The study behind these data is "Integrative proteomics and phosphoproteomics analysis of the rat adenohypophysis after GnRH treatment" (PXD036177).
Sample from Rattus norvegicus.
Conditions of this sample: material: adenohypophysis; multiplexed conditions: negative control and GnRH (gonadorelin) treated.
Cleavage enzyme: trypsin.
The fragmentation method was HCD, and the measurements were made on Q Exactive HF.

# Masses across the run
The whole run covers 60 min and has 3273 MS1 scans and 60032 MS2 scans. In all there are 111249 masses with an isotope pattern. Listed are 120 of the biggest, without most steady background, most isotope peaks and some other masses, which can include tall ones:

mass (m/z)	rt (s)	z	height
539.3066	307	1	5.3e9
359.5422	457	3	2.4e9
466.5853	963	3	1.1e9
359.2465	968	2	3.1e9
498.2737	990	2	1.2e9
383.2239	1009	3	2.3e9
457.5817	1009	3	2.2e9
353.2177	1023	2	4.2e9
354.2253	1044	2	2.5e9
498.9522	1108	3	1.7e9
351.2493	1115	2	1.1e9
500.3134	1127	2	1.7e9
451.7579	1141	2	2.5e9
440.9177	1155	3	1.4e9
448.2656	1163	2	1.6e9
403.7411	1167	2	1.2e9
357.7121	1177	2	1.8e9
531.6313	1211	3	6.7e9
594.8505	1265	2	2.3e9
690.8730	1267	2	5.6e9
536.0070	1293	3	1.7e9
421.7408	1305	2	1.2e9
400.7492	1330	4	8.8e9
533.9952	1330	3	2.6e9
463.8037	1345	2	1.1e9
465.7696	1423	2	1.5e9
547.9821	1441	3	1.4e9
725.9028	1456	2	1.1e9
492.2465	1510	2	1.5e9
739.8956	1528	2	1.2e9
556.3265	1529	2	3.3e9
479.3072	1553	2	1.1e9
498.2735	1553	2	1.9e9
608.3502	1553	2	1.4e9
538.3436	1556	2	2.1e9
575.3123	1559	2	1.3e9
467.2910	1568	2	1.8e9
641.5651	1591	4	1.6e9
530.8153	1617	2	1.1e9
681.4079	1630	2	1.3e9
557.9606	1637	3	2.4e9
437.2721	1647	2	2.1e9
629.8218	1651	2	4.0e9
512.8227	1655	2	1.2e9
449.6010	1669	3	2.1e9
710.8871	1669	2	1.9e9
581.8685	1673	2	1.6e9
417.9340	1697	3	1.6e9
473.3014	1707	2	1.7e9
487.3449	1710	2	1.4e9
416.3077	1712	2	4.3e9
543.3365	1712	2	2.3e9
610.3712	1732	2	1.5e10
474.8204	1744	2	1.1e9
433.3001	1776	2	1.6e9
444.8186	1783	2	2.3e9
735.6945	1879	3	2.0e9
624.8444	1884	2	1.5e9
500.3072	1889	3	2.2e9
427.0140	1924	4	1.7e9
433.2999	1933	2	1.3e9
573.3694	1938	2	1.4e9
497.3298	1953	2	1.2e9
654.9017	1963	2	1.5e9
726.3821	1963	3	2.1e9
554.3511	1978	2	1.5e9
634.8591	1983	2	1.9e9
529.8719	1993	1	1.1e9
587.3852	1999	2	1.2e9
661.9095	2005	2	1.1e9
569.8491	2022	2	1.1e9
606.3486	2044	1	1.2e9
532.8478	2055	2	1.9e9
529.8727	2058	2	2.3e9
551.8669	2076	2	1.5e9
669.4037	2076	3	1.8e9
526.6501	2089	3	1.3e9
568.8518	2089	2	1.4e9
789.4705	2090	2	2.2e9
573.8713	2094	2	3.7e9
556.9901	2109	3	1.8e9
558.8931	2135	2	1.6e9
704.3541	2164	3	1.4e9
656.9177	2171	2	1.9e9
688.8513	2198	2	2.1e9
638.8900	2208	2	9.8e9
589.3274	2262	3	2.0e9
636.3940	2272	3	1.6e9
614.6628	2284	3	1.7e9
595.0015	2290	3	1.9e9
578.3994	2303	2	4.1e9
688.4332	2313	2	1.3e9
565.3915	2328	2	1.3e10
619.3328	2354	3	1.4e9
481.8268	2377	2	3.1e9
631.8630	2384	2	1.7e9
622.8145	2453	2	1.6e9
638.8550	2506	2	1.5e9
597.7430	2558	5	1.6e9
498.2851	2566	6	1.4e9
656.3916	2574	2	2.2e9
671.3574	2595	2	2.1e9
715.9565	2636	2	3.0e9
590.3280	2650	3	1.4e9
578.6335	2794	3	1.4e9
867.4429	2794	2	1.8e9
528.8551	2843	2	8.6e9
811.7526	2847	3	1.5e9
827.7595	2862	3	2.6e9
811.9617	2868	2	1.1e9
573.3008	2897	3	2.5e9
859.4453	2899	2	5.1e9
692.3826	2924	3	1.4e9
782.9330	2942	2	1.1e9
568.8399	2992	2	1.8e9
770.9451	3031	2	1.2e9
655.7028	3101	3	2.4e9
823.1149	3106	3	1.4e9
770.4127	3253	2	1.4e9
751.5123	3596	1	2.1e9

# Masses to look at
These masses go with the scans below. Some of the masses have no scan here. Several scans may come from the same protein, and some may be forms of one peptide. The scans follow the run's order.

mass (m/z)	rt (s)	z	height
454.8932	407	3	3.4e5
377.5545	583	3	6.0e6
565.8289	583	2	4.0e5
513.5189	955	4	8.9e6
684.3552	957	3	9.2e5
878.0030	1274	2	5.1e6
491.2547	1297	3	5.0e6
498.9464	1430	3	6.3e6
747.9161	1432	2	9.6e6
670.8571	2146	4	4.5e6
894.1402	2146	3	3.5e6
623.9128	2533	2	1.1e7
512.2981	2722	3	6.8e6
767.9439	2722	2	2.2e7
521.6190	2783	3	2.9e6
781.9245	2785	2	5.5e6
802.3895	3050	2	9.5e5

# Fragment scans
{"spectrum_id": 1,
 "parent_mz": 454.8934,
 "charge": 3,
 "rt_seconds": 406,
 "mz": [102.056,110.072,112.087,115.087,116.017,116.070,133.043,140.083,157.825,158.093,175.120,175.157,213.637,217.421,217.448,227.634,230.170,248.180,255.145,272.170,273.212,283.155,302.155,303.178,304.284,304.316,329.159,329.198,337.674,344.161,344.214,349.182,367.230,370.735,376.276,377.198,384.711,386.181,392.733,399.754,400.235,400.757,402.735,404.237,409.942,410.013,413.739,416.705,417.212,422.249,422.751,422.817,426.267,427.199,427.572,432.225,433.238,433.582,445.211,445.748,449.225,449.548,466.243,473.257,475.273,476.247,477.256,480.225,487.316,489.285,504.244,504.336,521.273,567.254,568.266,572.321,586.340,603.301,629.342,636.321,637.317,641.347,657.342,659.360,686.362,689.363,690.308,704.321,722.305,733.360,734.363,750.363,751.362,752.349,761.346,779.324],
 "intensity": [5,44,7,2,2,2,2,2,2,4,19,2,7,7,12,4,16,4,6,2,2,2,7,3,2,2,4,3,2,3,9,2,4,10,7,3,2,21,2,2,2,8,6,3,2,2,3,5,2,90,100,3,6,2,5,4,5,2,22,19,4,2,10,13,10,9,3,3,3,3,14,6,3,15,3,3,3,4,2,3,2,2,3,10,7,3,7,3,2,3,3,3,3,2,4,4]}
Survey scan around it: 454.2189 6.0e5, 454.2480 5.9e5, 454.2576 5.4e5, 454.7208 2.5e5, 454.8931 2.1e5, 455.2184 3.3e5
Fragment assignments:
y_1 +R: 175.120
y_3 +SS: 349.182
y_4 +M: 480.225
y_5 +S: 567.254
y_6 +H: 704.321
b_2 +[TMT6plex]-SS: 404.237
b_3 +A: 475.273
b_4 +P: 572.321
b_5 +S: 659.360
y_1-NH3: 158.093
b_5-H2O: 641.347
prec-NH3+++: 449.225
imm(H): 110.072
imm(R-NH3): 112.087
tag ion: 230.170
Best match: [TMT6plex]-SSAPSHSMSSR
Probability: 99%
From: Disks large-associated protein 4 (Dlgap4, P97839)

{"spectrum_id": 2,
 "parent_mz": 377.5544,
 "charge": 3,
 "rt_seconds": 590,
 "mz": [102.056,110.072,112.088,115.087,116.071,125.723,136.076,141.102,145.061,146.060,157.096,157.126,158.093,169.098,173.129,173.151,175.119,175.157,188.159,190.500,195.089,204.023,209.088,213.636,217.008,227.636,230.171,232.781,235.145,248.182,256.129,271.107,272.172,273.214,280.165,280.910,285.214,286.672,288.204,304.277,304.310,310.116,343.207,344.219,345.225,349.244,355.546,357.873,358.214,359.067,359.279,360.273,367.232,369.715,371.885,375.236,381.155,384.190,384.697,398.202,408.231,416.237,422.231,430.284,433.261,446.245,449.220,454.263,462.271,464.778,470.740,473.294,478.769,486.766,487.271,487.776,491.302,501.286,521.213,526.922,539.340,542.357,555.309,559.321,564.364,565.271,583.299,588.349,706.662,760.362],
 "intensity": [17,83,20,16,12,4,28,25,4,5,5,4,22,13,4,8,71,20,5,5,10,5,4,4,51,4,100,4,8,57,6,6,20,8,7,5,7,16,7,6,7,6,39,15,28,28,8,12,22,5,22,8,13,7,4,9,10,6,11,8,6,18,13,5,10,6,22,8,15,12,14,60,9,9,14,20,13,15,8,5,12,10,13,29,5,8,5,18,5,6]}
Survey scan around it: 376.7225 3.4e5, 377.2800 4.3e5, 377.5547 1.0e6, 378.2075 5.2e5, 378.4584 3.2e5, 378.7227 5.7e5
Fragment assignments:
y_1 +R: 175.119
y_2 +L: 288.204
y_3 +S: 375.236
y_4 +S: 462.271
y_5 +P: 559.321
y_5++: 280.165
y_6++ +R: 358.214
b_2 +[TMT6plex]-AD: 416.237
b_3++ +R: 286.672
b_6++ +PSS: 422.231
b_7++ +L: 478.769
y_1-NH3: 158.093
b_3-NH3: 555.309
a_1: 273.214
imm(R-NH3): 112.088
tag ion: 230.171
Best match: [TMT6plex]-ADRPSSLR
Probability: 99%
From: GRAM domain-containing protein 2B (Gramd2b, Q5FVG8)

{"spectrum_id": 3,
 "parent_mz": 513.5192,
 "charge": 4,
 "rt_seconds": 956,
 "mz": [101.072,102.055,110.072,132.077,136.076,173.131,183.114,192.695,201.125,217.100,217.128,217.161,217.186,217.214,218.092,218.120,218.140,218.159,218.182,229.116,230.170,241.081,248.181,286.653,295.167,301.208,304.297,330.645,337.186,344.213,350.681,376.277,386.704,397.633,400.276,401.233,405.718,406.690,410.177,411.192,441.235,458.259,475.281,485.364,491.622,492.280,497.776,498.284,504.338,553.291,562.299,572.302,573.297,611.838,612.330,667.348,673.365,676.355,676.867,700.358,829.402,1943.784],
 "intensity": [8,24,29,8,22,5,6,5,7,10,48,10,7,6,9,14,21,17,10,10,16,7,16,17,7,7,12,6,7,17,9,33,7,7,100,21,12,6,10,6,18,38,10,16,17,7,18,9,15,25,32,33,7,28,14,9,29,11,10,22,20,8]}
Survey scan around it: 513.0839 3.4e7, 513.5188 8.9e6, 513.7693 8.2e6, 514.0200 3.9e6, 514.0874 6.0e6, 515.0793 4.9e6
Fragment assignments:
y_1 +K[TMT6plex]: 376.277
y_3 +C[Carbamidomethyl]H: 673.365
y_3++: 337.186
y_4++ +H: 405.718
y_5++ +A: 441.235
y_6++ +I: 497.776
y_7++ +E: 562.299
y_8++ +V: 611.838
y_9++ +E: 676.355
b_1 +[TMT6plex]-N: 344.213
b_2 +G: 401.233
b_3 +G: 458.259
b_4 +N: 572.302
b_5 +Q: 700.358
b_6 +E: 829.402
y_7-H2O++: 553.291
y_9-H2O++: 667.348
imm(Q): 101.072
imm(E): 102.055
imm(H): 110.072
tag ion: 230.170
Best match: [TMT6plex]-NGGNQEVEIAHC[Carbamidomethyl]HK[TMT6plex]
Probability: 99%
From: cAMP-dependent protein kinase type II-alpha regulatory subunit (Prkar2a, P12368)

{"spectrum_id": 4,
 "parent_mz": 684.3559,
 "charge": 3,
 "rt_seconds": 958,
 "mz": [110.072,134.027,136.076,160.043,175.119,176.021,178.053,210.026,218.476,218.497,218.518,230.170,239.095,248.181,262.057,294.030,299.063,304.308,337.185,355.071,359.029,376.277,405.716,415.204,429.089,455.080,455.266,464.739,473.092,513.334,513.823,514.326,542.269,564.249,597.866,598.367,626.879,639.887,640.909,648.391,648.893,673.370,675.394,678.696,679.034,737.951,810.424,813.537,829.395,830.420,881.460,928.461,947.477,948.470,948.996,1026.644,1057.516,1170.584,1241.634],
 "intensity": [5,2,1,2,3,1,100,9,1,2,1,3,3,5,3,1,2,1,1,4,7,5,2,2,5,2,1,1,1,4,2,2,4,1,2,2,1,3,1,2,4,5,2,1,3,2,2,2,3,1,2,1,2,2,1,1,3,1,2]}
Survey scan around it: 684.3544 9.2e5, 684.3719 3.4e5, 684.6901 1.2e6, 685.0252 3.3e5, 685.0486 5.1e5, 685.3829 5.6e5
The same neutral mass as scan 3, at another charge and at about the same time. Shared peaks include scan 3's b_6, y_1, y_3, y_3++ and y_4++.
Fragment assignments:
y_1 +K[TMT6plex]: 376.277
y_2 +H: 513.334
y_3 +C[Carbamidomethyl]: 673.370
y_3++: 337.185
y_4 +H: 810.424
y_4++: 405.716
y_5 +A: 881.460
b_6: 829.395
b_7 +V: 928.461
b_8 +E: 1057.516
b_9 +I: 1170.584
b_10 +A: 1241.634
imm(H): 110.072
tag ion: 230.170
Best match: [TMT6plex]-NGGNQEVEIAHC[Carbamidomethyl]HK[TMT6plex]
Probability: 90%
From: cAMP-dependent protein kinase type II-alpha regulatory subunit (Prkar2a, P12368)

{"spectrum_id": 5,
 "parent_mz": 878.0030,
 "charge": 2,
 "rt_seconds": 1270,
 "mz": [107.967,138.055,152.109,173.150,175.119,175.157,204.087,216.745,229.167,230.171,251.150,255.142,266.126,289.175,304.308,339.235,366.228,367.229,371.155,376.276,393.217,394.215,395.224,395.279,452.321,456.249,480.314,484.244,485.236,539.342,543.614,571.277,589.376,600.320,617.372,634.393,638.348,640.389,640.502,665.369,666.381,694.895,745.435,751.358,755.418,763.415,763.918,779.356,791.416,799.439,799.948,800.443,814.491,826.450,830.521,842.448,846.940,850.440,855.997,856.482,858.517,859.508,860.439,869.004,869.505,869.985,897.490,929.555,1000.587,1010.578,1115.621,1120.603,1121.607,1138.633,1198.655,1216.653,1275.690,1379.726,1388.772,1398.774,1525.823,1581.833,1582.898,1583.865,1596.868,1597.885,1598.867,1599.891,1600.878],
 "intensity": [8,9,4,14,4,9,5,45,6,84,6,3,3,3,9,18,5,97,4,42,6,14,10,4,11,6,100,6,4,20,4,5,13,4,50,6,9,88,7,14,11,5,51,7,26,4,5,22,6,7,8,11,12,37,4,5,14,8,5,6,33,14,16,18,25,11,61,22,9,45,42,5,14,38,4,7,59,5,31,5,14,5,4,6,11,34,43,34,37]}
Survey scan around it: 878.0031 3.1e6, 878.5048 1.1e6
Fragment assignments: none made
Best match: unknown

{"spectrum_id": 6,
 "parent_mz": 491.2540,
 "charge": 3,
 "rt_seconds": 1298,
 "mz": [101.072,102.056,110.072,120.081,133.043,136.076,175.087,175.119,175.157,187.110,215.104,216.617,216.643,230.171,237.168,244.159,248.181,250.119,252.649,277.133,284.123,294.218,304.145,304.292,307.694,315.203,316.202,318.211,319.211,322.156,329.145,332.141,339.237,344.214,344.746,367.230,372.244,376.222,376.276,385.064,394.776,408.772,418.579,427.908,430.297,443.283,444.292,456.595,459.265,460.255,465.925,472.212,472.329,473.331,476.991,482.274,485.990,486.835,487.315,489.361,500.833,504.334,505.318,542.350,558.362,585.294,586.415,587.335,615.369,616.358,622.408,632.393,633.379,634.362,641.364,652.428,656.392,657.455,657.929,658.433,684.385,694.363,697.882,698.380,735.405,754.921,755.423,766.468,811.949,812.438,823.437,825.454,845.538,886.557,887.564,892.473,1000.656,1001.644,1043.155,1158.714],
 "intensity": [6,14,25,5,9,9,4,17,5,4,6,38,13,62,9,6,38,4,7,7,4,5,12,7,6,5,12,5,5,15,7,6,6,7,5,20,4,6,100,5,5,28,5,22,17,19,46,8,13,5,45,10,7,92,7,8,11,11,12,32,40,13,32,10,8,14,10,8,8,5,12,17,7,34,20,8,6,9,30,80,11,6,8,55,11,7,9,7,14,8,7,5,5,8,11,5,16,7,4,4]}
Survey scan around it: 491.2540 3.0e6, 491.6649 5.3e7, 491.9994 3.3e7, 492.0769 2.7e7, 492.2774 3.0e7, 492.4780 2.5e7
Fragment assignments:
y_1 +R: 175.119
y_3 +C[Carbamidomethyl]H: 472.212
y_4 +L: 585.294
b_1 +[TMT6plex]-N: 344.214
b_2 +V: 443.283
b_3 +V: 542.350
b_4 +N: 656.392
imm(H): 110.072
imm(C(cam)): 133.043
tag ion: 230.171
Best match: [TMT6plex]-NVVNC[Carbamidomethyl]ALC[Carbamidomethyl]HR
Probability: 90%
From: Hdc homolog, cell cycle regulator (Heca, F1M590)
Looks chimeric with: [TMT6plex]-K[TMT6plex]TQALPK[TMT6plex], charge 3, m/z 491.66; its peaks: y_1 376.276, y_2 473.331, y_3 586.415, y_4 657.455, y_6 886.557, b_5 1000.656

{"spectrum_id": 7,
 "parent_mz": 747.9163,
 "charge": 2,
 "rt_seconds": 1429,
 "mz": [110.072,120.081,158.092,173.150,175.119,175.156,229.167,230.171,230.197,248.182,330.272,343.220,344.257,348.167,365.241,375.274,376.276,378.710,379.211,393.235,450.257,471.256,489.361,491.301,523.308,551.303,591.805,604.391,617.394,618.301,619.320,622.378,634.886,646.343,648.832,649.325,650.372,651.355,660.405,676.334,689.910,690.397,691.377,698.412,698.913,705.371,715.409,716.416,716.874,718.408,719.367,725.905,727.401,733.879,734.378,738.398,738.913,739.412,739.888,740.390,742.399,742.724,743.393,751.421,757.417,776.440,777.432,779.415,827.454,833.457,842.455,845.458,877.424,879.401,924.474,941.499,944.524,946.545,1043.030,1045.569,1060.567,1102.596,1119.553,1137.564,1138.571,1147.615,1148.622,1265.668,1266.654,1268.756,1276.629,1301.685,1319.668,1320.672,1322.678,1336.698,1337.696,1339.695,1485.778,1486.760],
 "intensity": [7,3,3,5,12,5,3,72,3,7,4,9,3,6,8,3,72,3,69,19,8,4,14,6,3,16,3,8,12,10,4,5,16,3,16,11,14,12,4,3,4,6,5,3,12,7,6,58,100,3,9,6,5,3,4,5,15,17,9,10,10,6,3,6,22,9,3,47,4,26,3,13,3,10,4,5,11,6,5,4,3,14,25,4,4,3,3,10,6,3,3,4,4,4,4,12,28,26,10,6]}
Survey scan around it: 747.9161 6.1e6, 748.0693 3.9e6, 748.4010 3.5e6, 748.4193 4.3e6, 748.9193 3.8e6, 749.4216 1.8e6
Fragment assignments:
y_1 +K[TMT6plex]: 376.276
y_2 +D: 491.301
y_4 +PQ: 716.416
y_5 +E: 845.458
y_6 +V: 944.524
y_7 +T: 1045.569
y_8 +G: 1102.596
b_1 +[TMT6plex]-Y: 393.235
b_2 +G: 450.257
b_3 +T: 551.303
b_4 +V: 650.372
b_5 +E: 779.415
b_8 +PQD: 1119.553
y_5-H2O: 827.454
a_1: 365.241
a_3: 523.308
a_4: 622.378
a_5: 751.421
prec-H2O++: 738.913
tag ion: 230.171
prec-H2O++ iso1: 739.412
Best match: [TMT6plex]-YGTVEPQDK[TMT6plex]
Probability: 99%
From: Vacuolar protein sorting-associated protein 18 homolog (Vps18, F7F0E9)

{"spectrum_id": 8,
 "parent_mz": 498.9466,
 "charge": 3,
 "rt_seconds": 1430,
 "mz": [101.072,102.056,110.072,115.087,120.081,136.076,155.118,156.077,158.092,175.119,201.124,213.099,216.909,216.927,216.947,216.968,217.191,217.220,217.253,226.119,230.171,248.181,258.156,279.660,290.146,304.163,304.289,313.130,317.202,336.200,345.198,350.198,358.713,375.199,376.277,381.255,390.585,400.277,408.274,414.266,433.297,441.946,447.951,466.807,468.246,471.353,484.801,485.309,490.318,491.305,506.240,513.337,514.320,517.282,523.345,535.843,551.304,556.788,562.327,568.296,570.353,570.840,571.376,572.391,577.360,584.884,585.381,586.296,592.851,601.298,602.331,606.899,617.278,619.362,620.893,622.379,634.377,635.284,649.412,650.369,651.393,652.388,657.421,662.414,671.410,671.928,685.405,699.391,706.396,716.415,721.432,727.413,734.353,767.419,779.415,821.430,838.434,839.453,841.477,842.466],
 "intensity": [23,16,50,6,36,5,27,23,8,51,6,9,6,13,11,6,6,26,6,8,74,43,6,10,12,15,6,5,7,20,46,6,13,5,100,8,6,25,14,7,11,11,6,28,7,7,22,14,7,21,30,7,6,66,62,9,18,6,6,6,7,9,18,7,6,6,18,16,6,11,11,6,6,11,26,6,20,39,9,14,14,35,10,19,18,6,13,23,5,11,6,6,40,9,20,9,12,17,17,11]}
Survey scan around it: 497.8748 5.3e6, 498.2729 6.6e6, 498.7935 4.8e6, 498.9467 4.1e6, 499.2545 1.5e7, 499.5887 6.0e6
Same neutral mass as scan 7, at another charge and at about the same time. The peaks in common include that scan's b_3, b_4, b_5, y_1, y_2 and y_4.
Fragment assignments:
y_1 +K[TMT6plex]: 376.277
y_2 +D: 491.305
y_3 +Q: 619.362
y_4 +P: 716.415
y_4++: 358.713
b_3 +[TMT6plex]-YGT: 551.304
b_4 +V: 650.369
b_5 +E: 779.415
y_3-NH3: 602.331
y_4-NH3: 699.391
y_4-NH3++: 350.198
a_4: 622.379
imm(Q): 101.072
imm(E): 102.056
imm(Y): 136.076
tag ion: 230.171
Best match: [TMT6plex]-YGTVEPQDK[TMT6plex]
Probability: 99%
From: Vacuolar protein sorting-associated protein 18 homolog (Vps18, F7F0E9)

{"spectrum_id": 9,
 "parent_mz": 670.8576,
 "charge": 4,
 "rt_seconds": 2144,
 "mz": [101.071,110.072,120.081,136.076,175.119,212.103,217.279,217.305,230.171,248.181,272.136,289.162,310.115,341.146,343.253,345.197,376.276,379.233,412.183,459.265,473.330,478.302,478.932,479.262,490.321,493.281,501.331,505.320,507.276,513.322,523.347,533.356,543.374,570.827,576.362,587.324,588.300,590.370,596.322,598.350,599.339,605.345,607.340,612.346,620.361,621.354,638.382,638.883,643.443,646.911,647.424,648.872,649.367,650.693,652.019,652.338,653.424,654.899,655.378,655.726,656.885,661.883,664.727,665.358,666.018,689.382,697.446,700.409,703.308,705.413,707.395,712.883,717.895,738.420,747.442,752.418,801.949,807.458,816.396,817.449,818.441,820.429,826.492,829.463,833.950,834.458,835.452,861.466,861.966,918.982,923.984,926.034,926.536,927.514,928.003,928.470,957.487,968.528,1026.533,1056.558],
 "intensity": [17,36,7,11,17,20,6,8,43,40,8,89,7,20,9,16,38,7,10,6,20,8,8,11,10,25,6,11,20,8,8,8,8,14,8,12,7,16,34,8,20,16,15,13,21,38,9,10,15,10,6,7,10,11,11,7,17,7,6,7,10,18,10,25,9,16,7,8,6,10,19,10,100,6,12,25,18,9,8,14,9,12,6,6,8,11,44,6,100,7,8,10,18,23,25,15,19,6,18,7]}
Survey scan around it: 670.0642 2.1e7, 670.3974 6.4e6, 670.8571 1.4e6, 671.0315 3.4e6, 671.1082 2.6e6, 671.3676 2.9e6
Fragment assignments:
y_1 +K[TMT6plex]: 376.276
y_2 +E: 505.320
y_3 +A: 576.362
y_5 +DE: 820.429
y_6 +H: 957.487
y_7 +V: 1056.558
y_11++: 717.895
y_11+++: 478.932
b_2 +[TMT6plex]-YN: 507.276
b_3 +L: 620.361
b_4 +S: 707.395
b_5 +Q: 835.452
b_4-H2O: 689.382
b_5-H2O: 817.449
a_5: 807.458
int. PNE: 341.146
int. APPL: 379.233
int. PNEA: 412.183
int. PPLAV: 478.302
imm(Q): 101.071
imm(H): 110.072
imm(Y): 136.076
tag ion: 230.171
y_11+++ iso1: 479.262
Best match: [TMT6plex]-YNLSQPNEAPPLAVHDEAEK[TMT6plex]
Probability: 99%
From: Regulatory factor X1 (Rfx1, D3ZQ82)
Looks chimeric with: [TMT6plex]-DLEIERPILGQNDNR, charge 3, m/z 671.03; its peaks: y_1 175.119, y_2 289.162, b_3 587.324, b_4 700.409, y_7 816.396, y_9 1026.533

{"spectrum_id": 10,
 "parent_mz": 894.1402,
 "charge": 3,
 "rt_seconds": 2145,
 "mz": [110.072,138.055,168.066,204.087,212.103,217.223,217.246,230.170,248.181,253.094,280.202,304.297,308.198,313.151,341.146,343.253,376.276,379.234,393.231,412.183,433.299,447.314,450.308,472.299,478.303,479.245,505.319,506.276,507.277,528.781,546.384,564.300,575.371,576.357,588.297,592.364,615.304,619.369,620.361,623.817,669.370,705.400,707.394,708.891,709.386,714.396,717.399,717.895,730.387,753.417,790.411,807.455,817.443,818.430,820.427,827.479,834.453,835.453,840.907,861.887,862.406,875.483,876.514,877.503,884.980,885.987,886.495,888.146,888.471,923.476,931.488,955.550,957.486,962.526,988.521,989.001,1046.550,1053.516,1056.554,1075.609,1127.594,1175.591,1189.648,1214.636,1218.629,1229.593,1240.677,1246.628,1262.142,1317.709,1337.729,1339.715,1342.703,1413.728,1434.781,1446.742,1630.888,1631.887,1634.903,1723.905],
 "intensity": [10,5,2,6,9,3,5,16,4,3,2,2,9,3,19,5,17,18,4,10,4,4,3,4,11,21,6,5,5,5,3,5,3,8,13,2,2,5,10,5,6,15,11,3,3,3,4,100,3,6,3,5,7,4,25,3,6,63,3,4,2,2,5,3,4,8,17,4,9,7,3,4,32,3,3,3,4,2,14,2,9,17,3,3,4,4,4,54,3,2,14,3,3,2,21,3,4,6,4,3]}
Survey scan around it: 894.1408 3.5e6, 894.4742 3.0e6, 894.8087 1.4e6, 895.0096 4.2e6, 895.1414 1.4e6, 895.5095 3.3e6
Same neutral mass as scan 9, at another charge and at about the same time. Shared peaks include that scan's b_5, y_1, y_2, y_3, y_5, y_6, y_7 and y_11++.
Fragment assignments:
y_1 +K[TMT6plex]: 376.276
y_2 +E: 505.319
y_3 +A: 576.357
y_4 +E: 705.400
y_5 +D: 820.427
y_6 +H: 957.486
y_6++: 479.245
y_7 +V: 1056.554
y_7++: 528.781
y_8 +A: 1127.594
y_8++: 564.300
y_9 +L: 1240.677
y_10 +P: 1337.729
y_10++: 669.370
y_11 +P: 1434.781
y_11++: 717.895
y_12++ +A: 753.417
y_15++ +PNE: 923.476
b_1 +[TMT6plex]-Y: 393.231
b_2 +N: 507.277
b_3 +L: 620.361
b_4 +S: 707.394
b_5 +Q: 835.453
b_7 +PN: 1046.550
b_8 +E: 1175.591
b_9 +A: 1246.628
y_11-H2O++: 708.891
y_11-NH3++: 709.386
b_5-H2O: 817.443
b_5-NH3: 818.430
b_9-NH3: 1229.593
a_3: 592.364
a_5: 807.455
a_9: 1218.629
prec-NH3+++: 888.471
int. PN: 212.103
int. HD: 253.094
int. PPL: 308.198
int. SQP: 313.151
int. PNE: 341.146
int. APPL: 379.234
int. PNEA: 412.183
int. PPLAV: 478.303
imm(H): 110.072
tag ion: 230.170
Best match: [TMT6plex]-YNLSQPNEAPPLAVHDEAEK[TMT6plex]
Probability: 99%
From: Regulatory factor X1 (Rfx1, D3ZQ82)
Looks chimeric with: [TMT6plex]-LEQNLQQMQAK[TMT6plex], charge 2, m/z 895.01; its peaks: y_2 447.314, b_2 472.299, y_3 575.371, b_4 714.396, b_5 827.479, y_6 962.526, y_7 1075.609, b_8 1214.636, y_9 1317.709, b_9 1342.703

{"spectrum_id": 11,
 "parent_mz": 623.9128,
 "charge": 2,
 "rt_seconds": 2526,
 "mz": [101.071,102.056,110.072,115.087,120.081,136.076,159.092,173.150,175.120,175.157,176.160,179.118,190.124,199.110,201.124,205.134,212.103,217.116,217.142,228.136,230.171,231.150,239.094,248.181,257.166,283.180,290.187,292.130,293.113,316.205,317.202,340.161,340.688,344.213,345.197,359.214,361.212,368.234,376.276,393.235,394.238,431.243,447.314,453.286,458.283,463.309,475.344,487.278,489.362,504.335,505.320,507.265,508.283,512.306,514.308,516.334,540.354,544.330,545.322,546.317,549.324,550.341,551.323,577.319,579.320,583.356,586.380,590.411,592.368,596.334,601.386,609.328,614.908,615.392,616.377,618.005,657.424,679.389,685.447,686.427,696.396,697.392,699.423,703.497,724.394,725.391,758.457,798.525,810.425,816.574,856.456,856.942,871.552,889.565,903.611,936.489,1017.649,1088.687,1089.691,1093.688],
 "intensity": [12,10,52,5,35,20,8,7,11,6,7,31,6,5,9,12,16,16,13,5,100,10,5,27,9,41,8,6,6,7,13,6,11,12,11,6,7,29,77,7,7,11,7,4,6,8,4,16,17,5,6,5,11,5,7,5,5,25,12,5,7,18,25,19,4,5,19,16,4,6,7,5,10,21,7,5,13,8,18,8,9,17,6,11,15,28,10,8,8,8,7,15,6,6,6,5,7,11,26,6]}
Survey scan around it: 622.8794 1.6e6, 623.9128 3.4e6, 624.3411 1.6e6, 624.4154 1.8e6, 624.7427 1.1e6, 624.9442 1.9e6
Fragment assignments: none made
Best match: unassigned

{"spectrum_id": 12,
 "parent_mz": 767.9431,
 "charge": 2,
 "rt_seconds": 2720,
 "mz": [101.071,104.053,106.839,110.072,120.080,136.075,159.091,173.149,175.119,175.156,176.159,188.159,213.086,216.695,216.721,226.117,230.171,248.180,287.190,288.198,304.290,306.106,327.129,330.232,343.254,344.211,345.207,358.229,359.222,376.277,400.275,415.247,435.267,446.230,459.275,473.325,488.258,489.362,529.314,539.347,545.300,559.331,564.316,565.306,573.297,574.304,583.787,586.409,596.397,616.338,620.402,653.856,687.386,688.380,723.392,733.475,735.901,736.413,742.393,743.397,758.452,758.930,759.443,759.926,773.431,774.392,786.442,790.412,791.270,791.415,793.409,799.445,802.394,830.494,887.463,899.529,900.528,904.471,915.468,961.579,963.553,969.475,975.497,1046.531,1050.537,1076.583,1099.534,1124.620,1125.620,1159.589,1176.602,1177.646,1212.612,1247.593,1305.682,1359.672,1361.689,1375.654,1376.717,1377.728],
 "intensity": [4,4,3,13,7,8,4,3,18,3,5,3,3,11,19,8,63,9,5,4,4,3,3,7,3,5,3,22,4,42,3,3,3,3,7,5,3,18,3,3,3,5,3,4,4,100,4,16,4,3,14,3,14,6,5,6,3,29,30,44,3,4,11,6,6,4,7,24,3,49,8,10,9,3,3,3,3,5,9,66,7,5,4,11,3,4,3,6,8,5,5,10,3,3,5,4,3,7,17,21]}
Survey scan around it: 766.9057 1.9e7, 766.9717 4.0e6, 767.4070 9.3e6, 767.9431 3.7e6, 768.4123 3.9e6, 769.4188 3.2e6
Fragment assignments:
y_1 +K[TMT6plex]: 376.277
y_2 +L: 489.362
y_3 +M: 620.402
y_4 +I: 733.475
y_6 +PM: 961.579
y_8 +TD: 1177.646
b_1 +[TMT6plex]-Q: 358.229
b_2 +T: 459.275
b_3 +D: 574.304
b_5 +PM: 802.394
b_6 +I: 915.468
b_7 +M: 1046.531
b_8 +L: 1159.589
a_1: 330.232
prec-H2O++: 758.930
imm(Q): 101.071
imm(M): 104.053
tag ion: 230.171
Best match: [TMT6plex]-QTDPMIMLK[TMT6plex]
Probability: 99%
From: WD40 repeat-containing protein SMU1 (Smu1, Q99M63)

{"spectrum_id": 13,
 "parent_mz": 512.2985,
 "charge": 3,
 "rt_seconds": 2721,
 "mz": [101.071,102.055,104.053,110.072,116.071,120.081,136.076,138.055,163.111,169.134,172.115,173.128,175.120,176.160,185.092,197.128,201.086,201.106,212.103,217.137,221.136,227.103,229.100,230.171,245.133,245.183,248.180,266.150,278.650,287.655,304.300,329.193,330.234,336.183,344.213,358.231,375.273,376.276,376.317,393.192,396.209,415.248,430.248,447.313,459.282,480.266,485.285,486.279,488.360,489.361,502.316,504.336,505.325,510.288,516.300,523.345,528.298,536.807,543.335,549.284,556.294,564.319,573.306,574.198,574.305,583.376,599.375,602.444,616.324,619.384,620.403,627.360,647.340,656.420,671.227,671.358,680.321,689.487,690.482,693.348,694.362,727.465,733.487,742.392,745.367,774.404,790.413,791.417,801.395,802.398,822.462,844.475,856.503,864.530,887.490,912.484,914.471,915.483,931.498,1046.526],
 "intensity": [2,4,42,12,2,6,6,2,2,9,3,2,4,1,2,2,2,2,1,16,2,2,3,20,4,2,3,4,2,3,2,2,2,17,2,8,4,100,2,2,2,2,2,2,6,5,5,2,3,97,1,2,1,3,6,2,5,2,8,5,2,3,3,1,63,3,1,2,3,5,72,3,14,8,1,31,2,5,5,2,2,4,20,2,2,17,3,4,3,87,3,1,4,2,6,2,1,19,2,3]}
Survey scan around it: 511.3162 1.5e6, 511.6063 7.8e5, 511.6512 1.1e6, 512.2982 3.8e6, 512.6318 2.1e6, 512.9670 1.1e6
Same neutral mass as scan 12, in a different charge state and at about the same time. Shared peaks include that scan's b_3, b_5, b_6, b_7, y_1, y_2, y_3 and y_4.
Fragment assignments:
y_1 +K[TMT6plex]: 376.276
y_2 +L: 489.361
y_2++: 245.183
y_3 +M: 620.403
y_4 +I: 733.487
y_5 +M: 864.530
b_1 +[TMT6plex]-Q: 358.231
b_2 +T: 459.282
b_3 +D: 574.305
b_4 +P: 671.358
b_5 +M: 802.398
b_6 +I: 915.483
b_7 +M: 1046.526
b_3-H2O: 556.294
a_1: 330.234
a_5: 774.404
a_6: 887.490
int. PM-CO: 201.106
int. MI-CO: 217.137
int. PM: 229.100
int. MI: 245.133
imm(Q): 101.071
imm(M): 104.053
tag ion: 230.171
Best match: [TMT6plex]-QTDPMIMLK[TMT6plex]
Probability: 99%
From: WD40 repeat-containing protein SMU1 (Smu1, Q99M63)

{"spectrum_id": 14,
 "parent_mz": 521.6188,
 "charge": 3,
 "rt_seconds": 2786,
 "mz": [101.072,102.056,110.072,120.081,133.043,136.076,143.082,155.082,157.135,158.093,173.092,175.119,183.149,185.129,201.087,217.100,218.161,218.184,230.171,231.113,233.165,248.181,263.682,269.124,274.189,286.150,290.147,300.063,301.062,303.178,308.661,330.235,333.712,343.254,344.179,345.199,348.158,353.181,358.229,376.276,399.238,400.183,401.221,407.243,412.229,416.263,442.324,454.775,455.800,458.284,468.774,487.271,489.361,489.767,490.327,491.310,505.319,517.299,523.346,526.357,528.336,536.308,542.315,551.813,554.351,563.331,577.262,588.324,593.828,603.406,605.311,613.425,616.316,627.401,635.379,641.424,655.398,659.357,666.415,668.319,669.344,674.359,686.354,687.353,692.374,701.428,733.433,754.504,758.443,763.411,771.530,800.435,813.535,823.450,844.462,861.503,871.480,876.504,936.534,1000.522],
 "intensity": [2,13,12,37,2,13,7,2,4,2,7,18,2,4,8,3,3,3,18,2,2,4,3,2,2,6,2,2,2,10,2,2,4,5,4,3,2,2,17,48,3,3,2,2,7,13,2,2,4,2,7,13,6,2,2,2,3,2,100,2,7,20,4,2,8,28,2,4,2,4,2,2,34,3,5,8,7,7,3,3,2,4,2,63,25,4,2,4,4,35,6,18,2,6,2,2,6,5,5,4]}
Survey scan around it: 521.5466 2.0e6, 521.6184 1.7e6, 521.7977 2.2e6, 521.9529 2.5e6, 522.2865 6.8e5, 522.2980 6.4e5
Fragment assignments:
y_1 +R: 175.119
y_2 +Q: 303.178
y_3 +L: 416.263
y_4 +F: 563.331
y_5 +E: 692.374
y_6 +A: 763.411
y_7 +L: 876.504
b_1 +[TMT6plex]-Q: 358.229
b_2 +E: 487.271
b_3 +E: 616.316
b_4 +A: 687.353
b_5 +L: 800.435
b_6 +A: 871.480
b_7 +E: 1000.522
y_1-NH3: 158.093
y_2-NH3: 286.150
y_3-NH3: 399.238
y_5-H2O: 674.359
b_4-H2O: 669.344
a_1: 330.235
a_3: 588.324
a_4: 659.357
int. AL-CO: 157.135
int. EA-CO: 173.092
int. AL: 185.129
int. EA: 201.087
int. AEF: 348.158
imm(Q): 101.072
imm(E): 102.056
imm(F): 120.081
tag ion: 230.171
Best match: [TMT6plex]-QEEALAEFLQR
Probability: 99%
From: Vacuolar protein sorting-associated protein 18 homolog (Vps18, F7F0E9)

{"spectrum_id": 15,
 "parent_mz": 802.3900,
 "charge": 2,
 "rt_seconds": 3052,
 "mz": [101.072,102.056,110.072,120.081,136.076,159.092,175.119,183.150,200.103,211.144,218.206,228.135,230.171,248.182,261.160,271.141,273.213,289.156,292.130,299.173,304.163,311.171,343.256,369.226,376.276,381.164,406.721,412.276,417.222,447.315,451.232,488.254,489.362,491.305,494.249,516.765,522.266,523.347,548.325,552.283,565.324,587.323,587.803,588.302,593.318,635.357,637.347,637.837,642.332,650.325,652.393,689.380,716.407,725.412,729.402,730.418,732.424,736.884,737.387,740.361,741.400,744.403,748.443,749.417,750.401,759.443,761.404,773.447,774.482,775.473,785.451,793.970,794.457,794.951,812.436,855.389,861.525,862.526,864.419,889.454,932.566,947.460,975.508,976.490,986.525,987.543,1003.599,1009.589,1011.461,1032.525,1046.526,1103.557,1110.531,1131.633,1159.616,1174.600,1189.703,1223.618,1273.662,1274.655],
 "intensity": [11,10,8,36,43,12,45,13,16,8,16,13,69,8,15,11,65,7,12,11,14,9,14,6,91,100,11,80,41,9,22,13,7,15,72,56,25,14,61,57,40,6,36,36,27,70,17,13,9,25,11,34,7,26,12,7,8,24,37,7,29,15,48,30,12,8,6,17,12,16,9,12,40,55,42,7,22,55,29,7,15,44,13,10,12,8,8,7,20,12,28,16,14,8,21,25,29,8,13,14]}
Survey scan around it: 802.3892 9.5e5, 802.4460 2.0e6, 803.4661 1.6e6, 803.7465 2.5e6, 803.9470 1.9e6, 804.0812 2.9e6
Fragment assignments:
y_1 +R: 175.119
y_2 +E: 304.163
y_3 +F: 451.232
y_4 +A: 522.266
y_5 +Q: 650.325
y_7 +DV: 864.419
y_8 +M[Oxidation]: 1011.461
y_9 +V: 1110.531
y_10 +L: 1223.618
b_1 +[TMT6plex]-C[Trioxidation]: 381.164
b_2 +L: 494.249
b_3 +V: 593.318
b_4 +M[Oxidation]: 740.361
b_5 +D: 855.389
y_8-CH4SO: 947.460
y_9-CH4SO: 1046.526
y_10-CH4SO: 1159.616
a_3: 565.324
int. VQA: 299.173
imm(Q): 101.072
imm(E): 102.056
imm(F): 120.081
tag ion: 230.171
Best match: [TMT6plex]-C[Trioxidation]LVM[Oxidation]DVQAFER
Probability: 90%
From: cAMP-dependent protein kinase type II-alpha regulatory subunit (Prkar2a, P12368)

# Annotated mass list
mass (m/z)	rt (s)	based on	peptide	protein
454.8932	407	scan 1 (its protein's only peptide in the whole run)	[TMT6plex]-SSAPSHSMSSR	Dlgap4 (rests on one peptide)
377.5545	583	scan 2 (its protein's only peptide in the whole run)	[TMT6plex]-ADRPSSLR	Gramd2b (rests on one peptide)
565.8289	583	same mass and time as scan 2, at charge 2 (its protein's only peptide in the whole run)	[TMT6plex]-ADRPSSLR	Gramd2b (rests on one peptide)
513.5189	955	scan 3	[TMT6plex]-NGGNQEVEIAHC[Carbamidomethyl]HK[TMT6plex]	Prkar2a
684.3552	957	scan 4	[TMT6plex]-NGGNQEVEIAHC[Carbamidomethyl]HK[TMT6plex]	Prkar2a
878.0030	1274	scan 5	unknown	-
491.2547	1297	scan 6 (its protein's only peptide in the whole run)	[TMT6plex]-NVVNC[Carbamidomethyl]ALC[Carbamidomethyl]HR	Heca (rests on one peptide)
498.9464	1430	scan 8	[TMT6plex]-YGTVEPQDK[TMT6plex]	Vps18
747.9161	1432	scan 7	[TMT6plex]-YGTVEPQDK[TMT6plex]	Vps18
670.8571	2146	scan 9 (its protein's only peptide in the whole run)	[TMT6plex]-YNLSQPNEAPPLAVHDEAEK[TMT6plex]	Rfx1 (rests on one peptide)
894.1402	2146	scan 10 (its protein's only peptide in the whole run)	[TMT6plex]-YNLSQPNEAPPLAVHDEAEK[TMT6plex]	Rfx1 (rests on one peptide)
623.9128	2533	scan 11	unknown	-
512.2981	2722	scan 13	[TMT6plex]-QTDPMIMLK[TMT6plex]	Smu1
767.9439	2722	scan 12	[TMT6plex]-QTDPMIMLK[TMT6plex]	Smu1
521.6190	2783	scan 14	[TMT6plex]-QEEALAEFLQR	Vps18
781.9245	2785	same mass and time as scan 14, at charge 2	[TMT6plex]-QEEALAEFLQR	Vps18
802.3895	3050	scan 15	[TMT6plex]-C[Trioxidation]LVM[Oxidation]DVQAFER	Prkar2a

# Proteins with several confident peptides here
- Scans 3, 4 and 15: 2 peptides of cAMP-dependent protein kinase type II-alpha regulatory subunit (Prkar2a, P12368). These scans cover residues 316-329 and 356-366 of its 401 residues.
- Scans 7, 8 and 14: 2 peptides of Vacuolar protein sorting-associated protein 18 homolog (Vps18, F7F0E9). These scans cover residues 465-475 and 844-852 of its 973 residues.